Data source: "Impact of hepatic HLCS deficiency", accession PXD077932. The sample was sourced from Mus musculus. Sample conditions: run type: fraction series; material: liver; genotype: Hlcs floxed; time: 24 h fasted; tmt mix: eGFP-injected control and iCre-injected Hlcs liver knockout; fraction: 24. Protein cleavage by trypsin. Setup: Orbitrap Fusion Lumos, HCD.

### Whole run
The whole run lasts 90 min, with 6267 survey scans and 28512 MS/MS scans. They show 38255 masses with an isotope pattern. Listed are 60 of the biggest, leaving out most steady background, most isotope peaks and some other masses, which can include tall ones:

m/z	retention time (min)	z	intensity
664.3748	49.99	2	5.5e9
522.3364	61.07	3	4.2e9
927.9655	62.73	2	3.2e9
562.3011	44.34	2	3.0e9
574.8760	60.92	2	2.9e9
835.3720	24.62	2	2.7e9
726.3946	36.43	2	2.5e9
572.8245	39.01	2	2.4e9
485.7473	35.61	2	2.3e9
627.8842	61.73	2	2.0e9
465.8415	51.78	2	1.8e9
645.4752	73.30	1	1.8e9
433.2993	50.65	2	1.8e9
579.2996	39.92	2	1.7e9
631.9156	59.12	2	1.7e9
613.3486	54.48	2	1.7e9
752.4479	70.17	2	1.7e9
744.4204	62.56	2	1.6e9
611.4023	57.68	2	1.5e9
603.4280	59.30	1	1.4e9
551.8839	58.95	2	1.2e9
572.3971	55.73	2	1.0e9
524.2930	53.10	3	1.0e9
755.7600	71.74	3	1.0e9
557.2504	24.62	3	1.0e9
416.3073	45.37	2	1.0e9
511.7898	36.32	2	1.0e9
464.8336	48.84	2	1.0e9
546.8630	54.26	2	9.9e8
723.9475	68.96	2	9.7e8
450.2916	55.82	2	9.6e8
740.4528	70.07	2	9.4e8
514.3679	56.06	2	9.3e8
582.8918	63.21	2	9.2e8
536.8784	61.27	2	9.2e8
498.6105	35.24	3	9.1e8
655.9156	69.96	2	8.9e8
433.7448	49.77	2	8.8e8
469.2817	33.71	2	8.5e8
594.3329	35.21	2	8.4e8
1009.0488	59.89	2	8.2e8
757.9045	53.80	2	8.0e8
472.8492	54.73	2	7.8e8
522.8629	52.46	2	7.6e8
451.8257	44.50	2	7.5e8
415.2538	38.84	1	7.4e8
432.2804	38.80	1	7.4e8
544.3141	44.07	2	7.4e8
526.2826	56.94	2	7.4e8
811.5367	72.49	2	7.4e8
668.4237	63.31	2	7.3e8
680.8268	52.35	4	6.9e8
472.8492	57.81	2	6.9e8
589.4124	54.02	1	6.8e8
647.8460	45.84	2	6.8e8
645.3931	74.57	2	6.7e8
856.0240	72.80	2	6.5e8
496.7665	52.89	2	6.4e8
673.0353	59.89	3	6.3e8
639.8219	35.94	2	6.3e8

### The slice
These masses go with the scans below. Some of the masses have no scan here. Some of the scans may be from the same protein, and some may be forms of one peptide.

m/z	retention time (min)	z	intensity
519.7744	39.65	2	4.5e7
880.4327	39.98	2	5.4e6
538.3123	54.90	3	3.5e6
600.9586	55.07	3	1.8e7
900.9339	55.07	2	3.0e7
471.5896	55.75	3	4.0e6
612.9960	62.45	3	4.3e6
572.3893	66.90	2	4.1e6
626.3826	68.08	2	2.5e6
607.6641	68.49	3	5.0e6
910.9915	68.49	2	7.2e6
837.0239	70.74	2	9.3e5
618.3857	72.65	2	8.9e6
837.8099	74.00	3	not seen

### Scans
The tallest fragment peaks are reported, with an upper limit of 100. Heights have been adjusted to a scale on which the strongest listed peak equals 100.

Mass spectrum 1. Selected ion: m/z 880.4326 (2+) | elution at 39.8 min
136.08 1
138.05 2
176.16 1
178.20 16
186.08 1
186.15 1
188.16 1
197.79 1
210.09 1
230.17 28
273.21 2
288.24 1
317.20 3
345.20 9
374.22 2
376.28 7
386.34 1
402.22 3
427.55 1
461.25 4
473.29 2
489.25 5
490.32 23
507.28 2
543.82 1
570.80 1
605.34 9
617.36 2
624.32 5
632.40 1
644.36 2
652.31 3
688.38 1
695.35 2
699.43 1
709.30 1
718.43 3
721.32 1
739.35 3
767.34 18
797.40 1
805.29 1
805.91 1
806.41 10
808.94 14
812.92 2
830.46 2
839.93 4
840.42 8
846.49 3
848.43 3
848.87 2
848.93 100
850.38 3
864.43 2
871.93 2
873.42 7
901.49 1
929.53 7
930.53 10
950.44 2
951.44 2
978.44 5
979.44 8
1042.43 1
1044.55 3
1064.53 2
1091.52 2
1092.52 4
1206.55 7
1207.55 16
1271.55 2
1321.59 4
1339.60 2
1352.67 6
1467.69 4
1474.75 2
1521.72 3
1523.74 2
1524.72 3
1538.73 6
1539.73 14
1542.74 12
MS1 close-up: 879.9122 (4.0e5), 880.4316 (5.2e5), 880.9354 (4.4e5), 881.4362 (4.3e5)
Potential peptides:
- (tmt)-DGSYDM(ox)QIDNK(tmt)	near certain
Source protein: Methylcrotonoyl-CoA carboxylase subunit alpha, mitochondrial (Mccc1, Q99MR8)
Annotated peaks:
  136.08 Imm-Y
  230.17 cleaved tag
  317.20 a1
  345.20 b1
  374.22 a2
  376.28 y1
  402.22 b2
  461.25 a3
  473.29 y2-NH3
  489.25 b3
  490.32 y2
  605.34 y3
  624.32 a4
  652.31 b4
  718.43 y4
  739.35 a5
  767.34 b5
  846.49 y5
  848.43 parent-CH4SO(2+)
  850.38 b6-CH4SO
  929.53 y6-CH4SO
  978.44 b7-CH4SO
  1042.43 b7
  1044.55 y7-CH4SO
  1091.52 y7-NH3
  1206.55 b9-CH4SO

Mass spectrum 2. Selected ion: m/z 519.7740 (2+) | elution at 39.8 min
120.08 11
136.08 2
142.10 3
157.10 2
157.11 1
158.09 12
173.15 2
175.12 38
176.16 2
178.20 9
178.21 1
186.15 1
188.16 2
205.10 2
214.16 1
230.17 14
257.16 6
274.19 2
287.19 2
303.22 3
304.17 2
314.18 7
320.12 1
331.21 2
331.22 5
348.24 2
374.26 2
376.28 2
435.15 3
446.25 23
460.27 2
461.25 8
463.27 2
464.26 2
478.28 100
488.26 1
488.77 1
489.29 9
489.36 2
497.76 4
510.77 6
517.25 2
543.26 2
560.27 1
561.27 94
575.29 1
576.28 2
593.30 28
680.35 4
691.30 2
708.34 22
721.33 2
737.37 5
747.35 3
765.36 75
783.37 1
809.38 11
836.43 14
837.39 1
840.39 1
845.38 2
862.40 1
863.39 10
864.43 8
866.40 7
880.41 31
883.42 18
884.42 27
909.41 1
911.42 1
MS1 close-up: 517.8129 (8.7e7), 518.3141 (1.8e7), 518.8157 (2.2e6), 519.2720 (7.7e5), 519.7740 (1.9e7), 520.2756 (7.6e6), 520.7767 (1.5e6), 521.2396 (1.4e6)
Potential peptides:
- (tmt)-TDDFGVR	near certain
Source protein: Sarcosine dehydrogenase, mitochondrial (Sardh, Q99LB7)
Annotated peaks:
  120.08 Imm-F
  157.10 int. GV
  157.11 y1-H2O
  158.09 y1-NH3
  175.12 y1
  205.10 int. FG
  230.17 cleaved tag
  257.16 y2-NH3
  274.19 y2
  303.22 a1
  304.17 int. FGV
  314.18 y3-NH3
  320.12 int. DFG
  331.21 y3
  331.22 b1
  435.15 int. DDFG
  446.25 b2
  460.27 y4-H2O
  461.25 y4-NH3
  478.28 y4
  510.77 parent-H2O(2+)
  543.26 b3-H2O
  561.27 b3
  575.29 y5-H2O
  576.28 y5-NH3
  593.30 y5
  680.35 a4
  691.30 y6-NH3
  708.34 b4
  737.37 a5
  747.35 b5-H2O
  765.36 b5
  836.43 a6
  864.43 b6

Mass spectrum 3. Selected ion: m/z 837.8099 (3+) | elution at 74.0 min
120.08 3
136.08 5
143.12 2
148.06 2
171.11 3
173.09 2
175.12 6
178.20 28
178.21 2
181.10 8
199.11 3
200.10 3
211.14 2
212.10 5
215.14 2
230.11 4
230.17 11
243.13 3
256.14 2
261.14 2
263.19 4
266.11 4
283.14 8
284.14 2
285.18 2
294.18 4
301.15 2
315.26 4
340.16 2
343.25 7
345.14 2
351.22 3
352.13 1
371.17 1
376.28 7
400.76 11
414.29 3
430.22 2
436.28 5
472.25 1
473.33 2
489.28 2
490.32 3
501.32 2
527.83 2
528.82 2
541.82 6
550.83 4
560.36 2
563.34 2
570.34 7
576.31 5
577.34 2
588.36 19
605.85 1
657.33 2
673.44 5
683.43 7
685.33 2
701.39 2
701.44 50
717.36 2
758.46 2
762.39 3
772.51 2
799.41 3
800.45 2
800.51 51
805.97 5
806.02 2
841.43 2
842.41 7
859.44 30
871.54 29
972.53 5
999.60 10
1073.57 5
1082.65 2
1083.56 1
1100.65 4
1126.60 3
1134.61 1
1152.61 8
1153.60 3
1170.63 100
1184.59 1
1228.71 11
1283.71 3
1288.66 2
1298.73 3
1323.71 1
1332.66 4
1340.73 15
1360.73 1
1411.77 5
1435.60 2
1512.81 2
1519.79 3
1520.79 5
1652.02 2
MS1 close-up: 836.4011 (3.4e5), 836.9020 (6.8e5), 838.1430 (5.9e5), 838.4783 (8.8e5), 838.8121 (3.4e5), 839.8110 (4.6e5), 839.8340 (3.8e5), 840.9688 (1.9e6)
Potential peptides:
- (tmt)-IASSIVAQTAGIPTLPWSGSGLR	near certain
Source protein: Acetyl-CoA carboxylase 1 (Acaca, Q5SWU9)
Annotated peaks:
  143.12 int. VA-CO
  171.11 int. VA
  173.09 int. TA
  175.12 y1
  181.10 int. PT-H2O
  199.11 int. PT
  200.10 int. AQ
  211.14 int. IP
  212.10 int. QT-H2O
  215.14 int. TL
  230.11 int. QT
  230.17 cleaved tag
  256.14 int. PW-CO
  283.14 int. AQT-H2O
  284.14 int. PW
  301.15 int. AQT
  315.26 a1
  343.25 b1
  371.17 int. PWS
  414.29 b2
  430.22 y8(2+)
  472.25 y5-NH3
  473.33 a3
  489.28 y5
  501.32 b3
  560.36 a4
  570.34 b4-H2O
  576.31 y6
  588.36 b4
  673.44 a5
  683.43 b5-H2O
  701.44 b5
  762.39 y7
  772.51 a6
  800.51 b6
  841.43 y8-H2O
  842.41 y8-NH3
  859.44 y8
  871.54 b7
  972.53 y9
  999.60 b8
  1073.57 y10
  1082.65 b9-H2O
  1100.65 b9
  1152.61 y11-H2O
  1153.60 y11-NH3
  1170.63 y11
  1228.71 b11
  1283.71 y12
  1323.71 y13-NH3
  1340.73 y13
  1411.77 y14
  1512.81 y15

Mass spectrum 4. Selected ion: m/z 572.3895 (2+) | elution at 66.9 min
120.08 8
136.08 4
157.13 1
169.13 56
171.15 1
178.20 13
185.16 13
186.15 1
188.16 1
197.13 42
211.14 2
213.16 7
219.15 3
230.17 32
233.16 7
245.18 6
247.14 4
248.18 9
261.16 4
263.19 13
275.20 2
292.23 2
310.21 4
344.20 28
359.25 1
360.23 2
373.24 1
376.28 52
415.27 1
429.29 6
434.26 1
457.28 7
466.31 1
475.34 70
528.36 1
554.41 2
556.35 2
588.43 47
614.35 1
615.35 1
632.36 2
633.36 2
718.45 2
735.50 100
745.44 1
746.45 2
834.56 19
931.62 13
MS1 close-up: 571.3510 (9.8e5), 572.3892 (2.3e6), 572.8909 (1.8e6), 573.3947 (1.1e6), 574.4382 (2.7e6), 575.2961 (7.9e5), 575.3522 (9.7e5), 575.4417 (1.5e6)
Potential peptides:
- VLPVFLVK(tmt)	near certain
Source protein: Solute carrier family 22 member 18 (Slc67a1, Q78KK3)
Annotated peaks:
  120.08 Imm-F
  169.13 int. PV-CO
  185.16 a2
  197.13 int. PV
  211.14 int. LP
  213.16 b2
  219.15 int. VF-CO
  230.17 cleaved tag
  233.16 int. FL-CO
  247.14 int. VF
  261.16 int. FL
  310.21 b3
  344.20 int. PVF
  359.25 y1-NH3
  360.23 int. VFL
  376.28 y1
  457.28 int. LPVF
  466.31 y6(2+)
  475.34 y2
  528.36 a5
  556.35 b5
  588.43 y3
  735.50 y4
  834.56 y5
  931.62 y6

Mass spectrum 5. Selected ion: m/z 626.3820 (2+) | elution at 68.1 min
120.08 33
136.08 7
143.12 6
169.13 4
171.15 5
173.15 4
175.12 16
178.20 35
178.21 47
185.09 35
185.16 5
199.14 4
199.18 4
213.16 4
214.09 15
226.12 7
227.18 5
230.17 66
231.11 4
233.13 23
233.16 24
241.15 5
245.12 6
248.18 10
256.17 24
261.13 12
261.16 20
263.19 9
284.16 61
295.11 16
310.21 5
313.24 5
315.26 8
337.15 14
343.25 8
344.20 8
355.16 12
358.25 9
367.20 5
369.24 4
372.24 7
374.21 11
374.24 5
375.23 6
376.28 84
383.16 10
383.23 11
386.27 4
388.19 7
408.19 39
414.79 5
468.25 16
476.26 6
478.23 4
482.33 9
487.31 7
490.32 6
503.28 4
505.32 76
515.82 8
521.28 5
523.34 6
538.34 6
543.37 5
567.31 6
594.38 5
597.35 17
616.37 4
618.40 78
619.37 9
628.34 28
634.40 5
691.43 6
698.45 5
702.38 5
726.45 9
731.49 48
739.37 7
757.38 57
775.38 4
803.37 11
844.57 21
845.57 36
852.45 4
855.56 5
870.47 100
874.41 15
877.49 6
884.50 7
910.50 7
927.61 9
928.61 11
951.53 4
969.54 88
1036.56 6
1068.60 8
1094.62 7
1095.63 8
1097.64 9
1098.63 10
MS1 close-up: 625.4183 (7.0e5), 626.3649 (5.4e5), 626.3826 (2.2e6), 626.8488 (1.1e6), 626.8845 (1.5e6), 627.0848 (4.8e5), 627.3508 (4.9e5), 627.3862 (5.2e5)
Potential peptides:
- LFM(ox)LLLEK(tmt)	near certain
Source protein: DNA damage-binding protein 1 (Ddb1, Q3U1J4)
Annotated peaks:
  120.08 Imm-F
  230.17 cleaved tag
  233.16 a2
  261.16 b2
  344.20 b3-CH4SO
  374.21 int. M(ox)LL
  376.28 y1
  408.19 b3
  487.31 y2-H2O
  505.32 y2
  521.28 b4
  594.38 parent-CH4SO(2+)
  618.40 y3
  731.49 y4
  844.57 y5
  927.61 y6-CH4SO

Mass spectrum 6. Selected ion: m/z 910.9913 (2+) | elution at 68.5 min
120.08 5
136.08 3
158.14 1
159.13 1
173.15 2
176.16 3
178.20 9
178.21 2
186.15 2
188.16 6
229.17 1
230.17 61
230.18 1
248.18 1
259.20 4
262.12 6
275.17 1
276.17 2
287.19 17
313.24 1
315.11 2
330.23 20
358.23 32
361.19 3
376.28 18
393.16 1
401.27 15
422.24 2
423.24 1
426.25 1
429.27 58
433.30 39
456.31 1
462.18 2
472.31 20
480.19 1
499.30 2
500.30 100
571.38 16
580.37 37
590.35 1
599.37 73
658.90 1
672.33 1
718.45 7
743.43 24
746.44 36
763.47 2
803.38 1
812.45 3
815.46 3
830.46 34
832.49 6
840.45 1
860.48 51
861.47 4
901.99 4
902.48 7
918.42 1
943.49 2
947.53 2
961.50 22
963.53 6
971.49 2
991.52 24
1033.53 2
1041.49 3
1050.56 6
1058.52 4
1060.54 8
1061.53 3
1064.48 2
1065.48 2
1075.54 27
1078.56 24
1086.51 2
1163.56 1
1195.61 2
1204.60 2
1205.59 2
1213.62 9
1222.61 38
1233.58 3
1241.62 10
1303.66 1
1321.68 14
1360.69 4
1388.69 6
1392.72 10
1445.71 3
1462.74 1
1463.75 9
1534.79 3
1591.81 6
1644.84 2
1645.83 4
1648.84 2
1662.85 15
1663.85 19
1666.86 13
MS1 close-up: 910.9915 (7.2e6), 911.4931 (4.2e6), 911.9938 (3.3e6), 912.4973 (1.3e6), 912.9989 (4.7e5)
Potential peptides:
- (tmt)-GAAAVFNMSYFGK(tmt)	near certain
Source protein: Sarcosine dehydrogenase, mitochondrial (Sardh, Q99LB7)
Annotated peaks:
  120.08 Imm-F
  136.08 Imm-Y
  230.17 cleaved tag
  259.20 a1
  262.12 int. FN
  287.19 b1
  330.23 a2
  358.23 b2
  361.19 int. VFN
  376.28 y1
  393.16 int. FNM
  401.27 a3
  429.27 b3
  433.30 y2
  472.31 a4
  480.19 int. FNMS
  500.30 b4
  571.38 a5
  580.37 y3
  599.37 b5
  718.45 a6
  743.43 y4
  746.44 b6
  812.45 y5-H2O
  830.46 y5
  832.49 a7
  860.48 b7
  901.99 parent-H2O(2+)
  902.48 parent-NH3(2+)
  943.49 y6-H2O
  961.50 y6
  963.53 a8
  991.52 b8
  1050.56 a9
  1058.52 y7-NH3
  1060.54 b9-H2O
  1061.53 b9-NH3
  1075.54 y7
  1078.56 b9
  1204.60 y8-H2O
  1205.59 y8-NH3
  1213.62 a10
  1222.61 y8
  1241.62 b10
  1321.68 y9
  1360.69 a11
  1388.69 b11
  1392.72 y10
  1445.71 b12
  1463.75 y11
  1534.79 y12

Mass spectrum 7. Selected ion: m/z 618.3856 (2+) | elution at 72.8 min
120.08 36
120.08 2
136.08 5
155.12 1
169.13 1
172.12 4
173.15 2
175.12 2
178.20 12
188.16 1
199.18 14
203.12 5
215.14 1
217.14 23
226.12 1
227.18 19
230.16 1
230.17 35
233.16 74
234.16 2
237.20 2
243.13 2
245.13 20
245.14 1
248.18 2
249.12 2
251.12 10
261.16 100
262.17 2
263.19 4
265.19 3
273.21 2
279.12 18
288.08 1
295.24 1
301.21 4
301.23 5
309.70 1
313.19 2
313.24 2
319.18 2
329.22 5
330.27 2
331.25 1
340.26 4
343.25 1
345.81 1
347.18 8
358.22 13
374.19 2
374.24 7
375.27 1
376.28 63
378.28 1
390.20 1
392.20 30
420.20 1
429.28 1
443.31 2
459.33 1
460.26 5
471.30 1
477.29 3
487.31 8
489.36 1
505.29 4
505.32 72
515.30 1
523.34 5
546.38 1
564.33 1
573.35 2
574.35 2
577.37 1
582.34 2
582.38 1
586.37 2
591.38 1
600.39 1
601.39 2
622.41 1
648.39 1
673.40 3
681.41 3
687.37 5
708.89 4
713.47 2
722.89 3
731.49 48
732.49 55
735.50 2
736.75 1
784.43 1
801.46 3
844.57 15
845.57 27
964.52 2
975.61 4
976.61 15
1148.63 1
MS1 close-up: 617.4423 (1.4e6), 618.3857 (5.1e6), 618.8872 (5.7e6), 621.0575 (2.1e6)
Relative to scan 5, the neutral mass is about 15.99 Da lighter. Shared peaks include scan 5's b2, y1, y2, y4 and y5. Moved by the same mass: that scan's b3 to 392.20, b4 to 505.29.
Potential peptides:
- LFMLLLEK(tmt)	very likely
Source protein: DNA damage-binding protein 1 (Ddb1, Q3U1J4)
Annotated peaks:
  120.08 Imm-F
  199.18 int. LL-CO
  215.14 int. LE-CO
  217.14 int. ML-CO
  227.18 int. LL
  230.17 cleaved tag
  233.16 a2
  243.13 int. LE
  245.13 int. ML
  251.12 int. FM-CO
  261.16 b2
  279.12 int. FM
  340.26 int. LLL
  358.22 int. MLL
  374.19 b3-H2O
  376.28 y1
  392.20 b3
  471.30 int. MLLL
  477.29 a4
  487.31 y2-H2O
  505.29 b4
  505.32 y2
  600.39 y3-H2O
  713.47 y4-H2O
  731.49 y4
  844.57 y5
  975.61 y6

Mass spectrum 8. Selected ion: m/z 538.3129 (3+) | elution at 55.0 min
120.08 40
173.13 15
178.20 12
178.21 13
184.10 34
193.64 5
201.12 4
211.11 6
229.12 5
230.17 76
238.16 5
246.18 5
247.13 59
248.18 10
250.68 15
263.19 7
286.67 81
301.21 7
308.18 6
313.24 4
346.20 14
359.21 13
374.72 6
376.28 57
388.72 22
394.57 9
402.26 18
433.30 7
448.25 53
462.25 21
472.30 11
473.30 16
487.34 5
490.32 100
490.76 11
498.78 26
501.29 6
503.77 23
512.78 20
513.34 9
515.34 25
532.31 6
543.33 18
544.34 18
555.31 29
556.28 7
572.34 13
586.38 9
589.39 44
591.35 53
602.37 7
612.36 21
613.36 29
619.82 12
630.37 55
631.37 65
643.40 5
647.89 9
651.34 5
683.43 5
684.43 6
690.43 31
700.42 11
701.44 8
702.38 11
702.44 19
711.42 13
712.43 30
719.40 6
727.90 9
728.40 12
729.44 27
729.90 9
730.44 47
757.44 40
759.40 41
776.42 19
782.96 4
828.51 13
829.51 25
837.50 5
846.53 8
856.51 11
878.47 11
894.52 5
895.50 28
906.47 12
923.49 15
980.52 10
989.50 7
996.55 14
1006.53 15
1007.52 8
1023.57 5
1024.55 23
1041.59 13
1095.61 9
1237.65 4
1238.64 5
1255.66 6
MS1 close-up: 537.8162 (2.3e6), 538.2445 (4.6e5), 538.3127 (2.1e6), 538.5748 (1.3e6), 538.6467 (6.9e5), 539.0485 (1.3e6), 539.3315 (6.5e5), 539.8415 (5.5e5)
Potential peptides:
- (tmt)-RADFGFTVNK(tmt)	near certain
Source protein: Sarcosine dehydrogenase, mitochondrial (Sardh, Q99LB7)
Annotated peaks:
  120.08 Imm-F
  193.64 b1(2+)
  230.17 cleaved tag
  286.67 b3(2+)
  376.28 y1
  388.72 b5(2+)
  462.25 b6(2+)
  473.30 y2-NH3
  490.32 y2
  503.77 b7-H2O(2+)
  512.78 b7(2+)
  532.31 parent-H2O(3+)
  544.34 a3
  555.31 b3-NH3
  572.34 b3
  589.39 y3
  690.43 y4
  702.38 b4-NH3
  719.40 b4
  759.40 b5-NH3
  776.42 b5
  837.50 y5
  894.52 y6
  895.50 a6
  906.47 b6-NH3
  923.49 b6
  1006.53 b7-H2O
  1007.52 b7-NH3
  1041.59 y7
  1237.65 b9

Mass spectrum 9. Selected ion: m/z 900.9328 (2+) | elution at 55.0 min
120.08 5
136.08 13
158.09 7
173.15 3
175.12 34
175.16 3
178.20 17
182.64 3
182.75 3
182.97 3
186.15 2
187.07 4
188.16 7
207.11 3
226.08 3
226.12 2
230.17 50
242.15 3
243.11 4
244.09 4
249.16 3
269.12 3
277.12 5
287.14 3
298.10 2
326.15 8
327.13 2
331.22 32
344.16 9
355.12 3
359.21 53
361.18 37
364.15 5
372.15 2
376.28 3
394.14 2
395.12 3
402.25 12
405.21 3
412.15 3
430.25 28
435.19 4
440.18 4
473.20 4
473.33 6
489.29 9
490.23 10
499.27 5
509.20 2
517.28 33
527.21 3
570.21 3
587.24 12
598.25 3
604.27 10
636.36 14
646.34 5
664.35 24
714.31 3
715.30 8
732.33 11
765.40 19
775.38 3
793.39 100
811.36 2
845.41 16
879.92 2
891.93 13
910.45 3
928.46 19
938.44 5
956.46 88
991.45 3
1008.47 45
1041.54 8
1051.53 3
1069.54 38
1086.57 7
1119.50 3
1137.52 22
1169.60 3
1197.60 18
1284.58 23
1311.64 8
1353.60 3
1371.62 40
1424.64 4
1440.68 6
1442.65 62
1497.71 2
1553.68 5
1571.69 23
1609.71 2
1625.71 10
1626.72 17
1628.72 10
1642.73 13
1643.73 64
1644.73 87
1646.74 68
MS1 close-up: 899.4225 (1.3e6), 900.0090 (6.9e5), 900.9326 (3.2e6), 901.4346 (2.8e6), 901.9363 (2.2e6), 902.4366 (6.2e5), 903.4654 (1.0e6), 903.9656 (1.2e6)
Potential peptides:
- (tmt)-EASFEYLQNEGER	near certain
Source protein: Acetyl-CoA carboxylase 1 (Acaca, Q5SWU9) (or a close relative)
Annotated peaks:
  120.08 Imm-F
  136.08 Imm-Y
  158.09 y1-NH3
  175.12 y1
  187.07 int. EG
  226.08 int. NE-H2O
  230.17 cleaved tag
  242.15 int. LQ
  243.11 int. QN
  244.09 int. NE
  277.12 int. FE
  287.14 y2-NH3
  331.22 a1
  344.16 y3-NH3
  359.21 b1
  361.18 y3
  364.15 int. SFE
  372.15 int. QNE
  402.25 a2
  405.21 int. YLQ
  430.25 b2
  435.19 int. ASFE
  440.18 int. FEY
  473.20 y4-NH3
  489.29 a3
  490.23 y4
  499.27 b3-H2O
  517.28 b3
  527.21 int. SFEY
  587.24 y5-NH3
  604.27 y5
  636.36 a4
  646.34 b4-H2O
  664.35 b4
  714.31 y6-H2O
  715.30 y6-NH3
  732.33 y6
  765.40 a5
  775.38 b5-H2O
  793.39 b5
  845.41 y7
  891.93 parent-H2O(2+)
  928.46 a6
  938.44 b6-H2O
  956.46 b6
  991.45 y8-NH3
  1008.47 y8
  1041.54 a7
  1051.53 b7-H2O
  1069.54 b7
  1119.50 y9-H2O
  1137.52 y9
  1169.60 a8
  1197.60 b8
  1284.58 y10
  1311.64 b9
  1353.60 y11-H2O
  1371.62 y11
  1424.64 y12-H2O
  1440.68 b10
  1442.65 y12
  1497.71 b11

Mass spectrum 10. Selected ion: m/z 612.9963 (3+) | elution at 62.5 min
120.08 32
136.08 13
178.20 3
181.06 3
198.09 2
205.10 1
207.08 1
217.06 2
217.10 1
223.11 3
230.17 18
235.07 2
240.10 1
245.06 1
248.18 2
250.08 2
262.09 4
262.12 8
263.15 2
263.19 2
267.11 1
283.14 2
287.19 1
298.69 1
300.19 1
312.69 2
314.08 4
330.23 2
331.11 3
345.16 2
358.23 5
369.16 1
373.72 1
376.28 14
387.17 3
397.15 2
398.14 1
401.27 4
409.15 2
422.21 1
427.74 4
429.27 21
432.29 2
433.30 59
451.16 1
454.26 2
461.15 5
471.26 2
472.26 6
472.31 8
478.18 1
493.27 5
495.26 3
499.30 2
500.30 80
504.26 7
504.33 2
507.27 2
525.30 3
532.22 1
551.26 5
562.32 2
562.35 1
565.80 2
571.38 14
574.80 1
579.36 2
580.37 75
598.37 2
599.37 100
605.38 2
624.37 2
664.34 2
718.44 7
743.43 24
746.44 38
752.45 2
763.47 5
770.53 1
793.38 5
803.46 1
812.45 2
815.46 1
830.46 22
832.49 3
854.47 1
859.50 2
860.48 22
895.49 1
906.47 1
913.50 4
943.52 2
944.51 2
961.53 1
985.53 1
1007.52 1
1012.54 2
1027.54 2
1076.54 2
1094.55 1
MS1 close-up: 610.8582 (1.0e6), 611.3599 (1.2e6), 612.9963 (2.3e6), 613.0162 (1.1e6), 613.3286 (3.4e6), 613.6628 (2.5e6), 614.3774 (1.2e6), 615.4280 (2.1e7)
Against scan 6, this peptide measures about 16.00 Da heavier. The peaks in common include that scan's b5, b6, b7, y1, y2, y3, y4 and y5. Shifted by that mass: that scan's b8 to 1007.52, b9 to 1094.55.
Potential peptides:
- (tmt)-GAAAVFNM(ox)SYFGK(tmt)	near certain
Source protein: Sarcosine dehydrogenase, mitochondrial (Sardh, Q99LB7)
Annotated peaks:
  120.08 Imm-F
  136.08 Imm-Y
  205.10 int. FG
  207.08 int. M(ox)S-CO
  217.06 int. M(ox)S-H2O
  230.17 cleaved tag
  235.07 int. M(ox)S
  262.09 int. NM(ox)
  262.12 int. FN
  287.19 b1
  330.23 a2
  358.23 b2
  376.28 y1
  398.14 int. M(ox)SY
  401.27 a3
  409.15 int. FNM(ox)
  429.27 b3
  433.30 y2
  472.31 a4
  500.30 b4
  562.35 y3-H2O
  571.38 a5
  580.37 y3
  599.37 b5
  718.44 a6
  743.43 y4
  746.44 b6
  812.45 y5-H2O
  830.46 y5
  832.49 a7
  860.48 b7
  913.50 y6-CH4SO
  943.52 b8-CH4SO
  1007.52 b8
  1027.54 y7-CH4SO
  1076.54 b9-H2O
  1094.55 b9

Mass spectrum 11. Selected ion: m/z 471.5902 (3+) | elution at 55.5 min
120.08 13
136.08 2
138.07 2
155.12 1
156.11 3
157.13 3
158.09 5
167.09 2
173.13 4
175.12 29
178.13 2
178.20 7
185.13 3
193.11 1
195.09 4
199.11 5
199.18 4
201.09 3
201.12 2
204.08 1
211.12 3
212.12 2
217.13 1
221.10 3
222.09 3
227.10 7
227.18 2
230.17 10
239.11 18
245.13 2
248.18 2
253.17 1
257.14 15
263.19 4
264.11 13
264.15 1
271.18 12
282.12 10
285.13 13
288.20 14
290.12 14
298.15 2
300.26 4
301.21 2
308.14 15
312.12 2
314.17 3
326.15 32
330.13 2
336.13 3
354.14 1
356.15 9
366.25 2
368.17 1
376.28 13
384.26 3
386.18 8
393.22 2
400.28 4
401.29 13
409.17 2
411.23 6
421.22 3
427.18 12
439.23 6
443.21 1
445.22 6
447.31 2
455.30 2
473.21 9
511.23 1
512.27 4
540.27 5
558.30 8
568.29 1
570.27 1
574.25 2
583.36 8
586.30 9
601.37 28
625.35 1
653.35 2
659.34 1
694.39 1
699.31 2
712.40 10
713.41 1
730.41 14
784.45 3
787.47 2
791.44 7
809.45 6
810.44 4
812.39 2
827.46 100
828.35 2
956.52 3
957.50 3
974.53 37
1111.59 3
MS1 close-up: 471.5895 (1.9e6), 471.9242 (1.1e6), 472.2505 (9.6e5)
Potential peptides:
- LSTHFPEEALLR	near certain
Source protein: Solute carrier family 22 member 18 (Slc67a1, Q78KK3)
Annotated peaks:
  120.08 Imm-F
  157.13 int. AL-CO
  158.09 y1-NH3
  173.13 a2
  175.12 y1
  185.13 int. AL
  199.11 int. PE-CO
  199.18 int. LL-CO
  201.09 int. EA
  201.12 b2
  211.12 int. TH-CO
  217.13 int. FP-CO
  221.10 int. TH-H2O
  227.10 int. PE
  227.18 int. LL
  239.11 int. TH
  245.13 int. FP
  257.14 int. HF-CO
  271.18 y2-NH3
  285.13 int. HF
  288.20 y2
  308.14 int. STH-H2O
  312.12 int. EEA-H2O
  314.17 int. EAL
  326.15 int. STH
  330.13 int. EEA
  356.15 int. PEE
  368.17 int. THF-H2O
  384.26 y3-NH3
  386.18 int. THF
  401.29 y3
  411.23 a4
  421.22 b4-H2O
  427.18 int. PEEA
  439.23 b4
  443.21 int. EEAL
  455.30 y4-NH3
  473.21 int. STHF
  511.23 int. HFPE
  540.27 int. PEEAL
  558.30 a5
  568.29 b5-H2O
  583.36 y5-H2O
  586.30 b5
  601.37 y5
  653.35 int. PEEALL
  712.40 y6-H2O
  730.41 y6
  809.45 y7-H2O
  810.44 y7-NH3
  812.39 b7
  827.46 y7
  956.52 y8-H2O
  957.50 y8-NH3
  974.53 y8
  1111.59 y9

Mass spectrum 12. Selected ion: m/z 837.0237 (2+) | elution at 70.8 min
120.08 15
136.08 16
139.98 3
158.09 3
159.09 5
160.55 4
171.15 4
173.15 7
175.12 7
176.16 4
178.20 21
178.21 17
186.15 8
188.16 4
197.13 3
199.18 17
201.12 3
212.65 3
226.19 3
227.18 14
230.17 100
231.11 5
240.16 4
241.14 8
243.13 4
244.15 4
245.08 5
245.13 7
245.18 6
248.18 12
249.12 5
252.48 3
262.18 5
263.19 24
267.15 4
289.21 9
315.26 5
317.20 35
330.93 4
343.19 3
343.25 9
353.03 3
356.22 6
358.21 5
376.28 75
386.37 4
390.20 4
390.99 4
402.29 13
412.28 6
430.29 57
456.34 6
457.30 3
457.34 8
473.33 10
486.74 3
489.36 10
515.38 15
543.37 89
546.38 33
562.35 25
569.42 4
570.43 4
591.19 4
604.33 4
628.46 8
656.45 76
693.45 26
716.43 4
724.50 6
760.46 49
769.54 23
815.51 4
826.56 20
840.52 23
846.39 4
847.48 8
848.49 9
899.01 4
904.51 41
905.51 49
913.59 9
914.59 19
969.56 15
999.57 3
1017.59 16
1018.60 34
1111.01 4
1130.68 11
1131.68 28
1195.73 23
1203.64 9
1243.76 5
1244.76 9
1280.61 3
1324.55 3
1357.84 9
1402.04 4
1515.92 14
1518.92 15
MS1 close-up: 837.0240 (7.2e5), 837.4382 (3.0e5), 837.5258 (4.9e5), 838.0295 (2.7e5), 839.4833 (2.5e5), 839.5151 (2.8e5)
Potential peptides:
- (tmt)-SLLLIGSPTWK(tmt)	near certain
Source protein: Phosphatidylinositol-glycan-specific phospholipase D (Gpld1, O70362)
Annotated peaks:
  159.09 Imm-W
  199.18 int. LL-CO
  227.18 int. LL
  230.17 cleaved tag
  289.21 a1
  317.20 b1
  376.28 y1
  402.29 a2
  412.28 b2-H2O
  430.29 b2
  515.38 a3
  543.37 b3
  562.35 y2
  628.46 a4
  656.45 b4
  760.46 y4
  769.54 b5
  826.56 b6
  847.48 y5
  904.51 y6
  913.59 b7
  1017.59 y7
  1130.68 y8
  1243.76 y9

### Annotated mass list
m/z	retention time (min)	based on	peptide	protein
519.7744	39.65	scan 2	(tmt)-TDDFGVR	Sardh
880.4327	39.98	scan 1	(tmt)-DGSYDM(ox)QIDNK(tmt)	Mccc1
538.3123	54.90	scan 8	(tmt)-RADFGFTVNK(tmt)	Sardh
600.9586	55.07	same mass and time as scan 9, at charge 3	(tmt)-EASFEYLQNEGER	Acaca (or a close relative)
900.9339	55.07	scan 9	(tmt)-EASFEYLQNEGER	Acaca (or a close relative)
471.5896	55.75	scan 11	LSTHFPEEALLR	Slc67a1
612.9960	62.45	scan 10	(tmt)-GAAAVFNM(ox)SYFGK(tmt)	Sardh
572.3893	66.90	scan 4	VLPVFLVK(tmt)	Slc67a1
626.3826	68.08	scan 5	LFM(ox)LLLEK(tmt)	Ddb1
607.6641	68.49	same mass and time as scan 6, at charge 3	(tmt)-GAAAVFNMSYFGK(tmt)	Sardh
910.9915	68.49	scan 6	(tmt)-GAAAVFNMSYFGK(tmt)	Sardh
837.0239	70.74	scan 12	(tmt)-SLLLIGSPTWK(tmt)	Gpld1
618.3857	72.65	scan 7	LFMLLLEK(tmt)	Ddb1
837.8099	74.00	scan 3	(tmt)-IASSIVAQTAGIPTLPWSGSGLR	Acaca

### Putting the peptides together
- Scans 2, 6, 8 and 10: 3 peptides of Sarcosine dehydrogenase, mitochondrial (Sardh, Q99LB7). These scans cover residues 245-251, 567-579 and 855-864 of its 919 residues.
- Scans 3 and 9: 2 peptides of Acetyl-CoA carboxylase 1 (Acaca, Q5SWU9). These scans cover residues 243-265 and 1435-1447 of its 2345 residues. 1 of the peptides could also come from a close relative.
- Scans 4 and 11: 2 peptides of Solute carrier family 22 member 18 (Slc67a1, Q78KK3). These scans cover residues 222-229 and 280-291 of its 406 residues.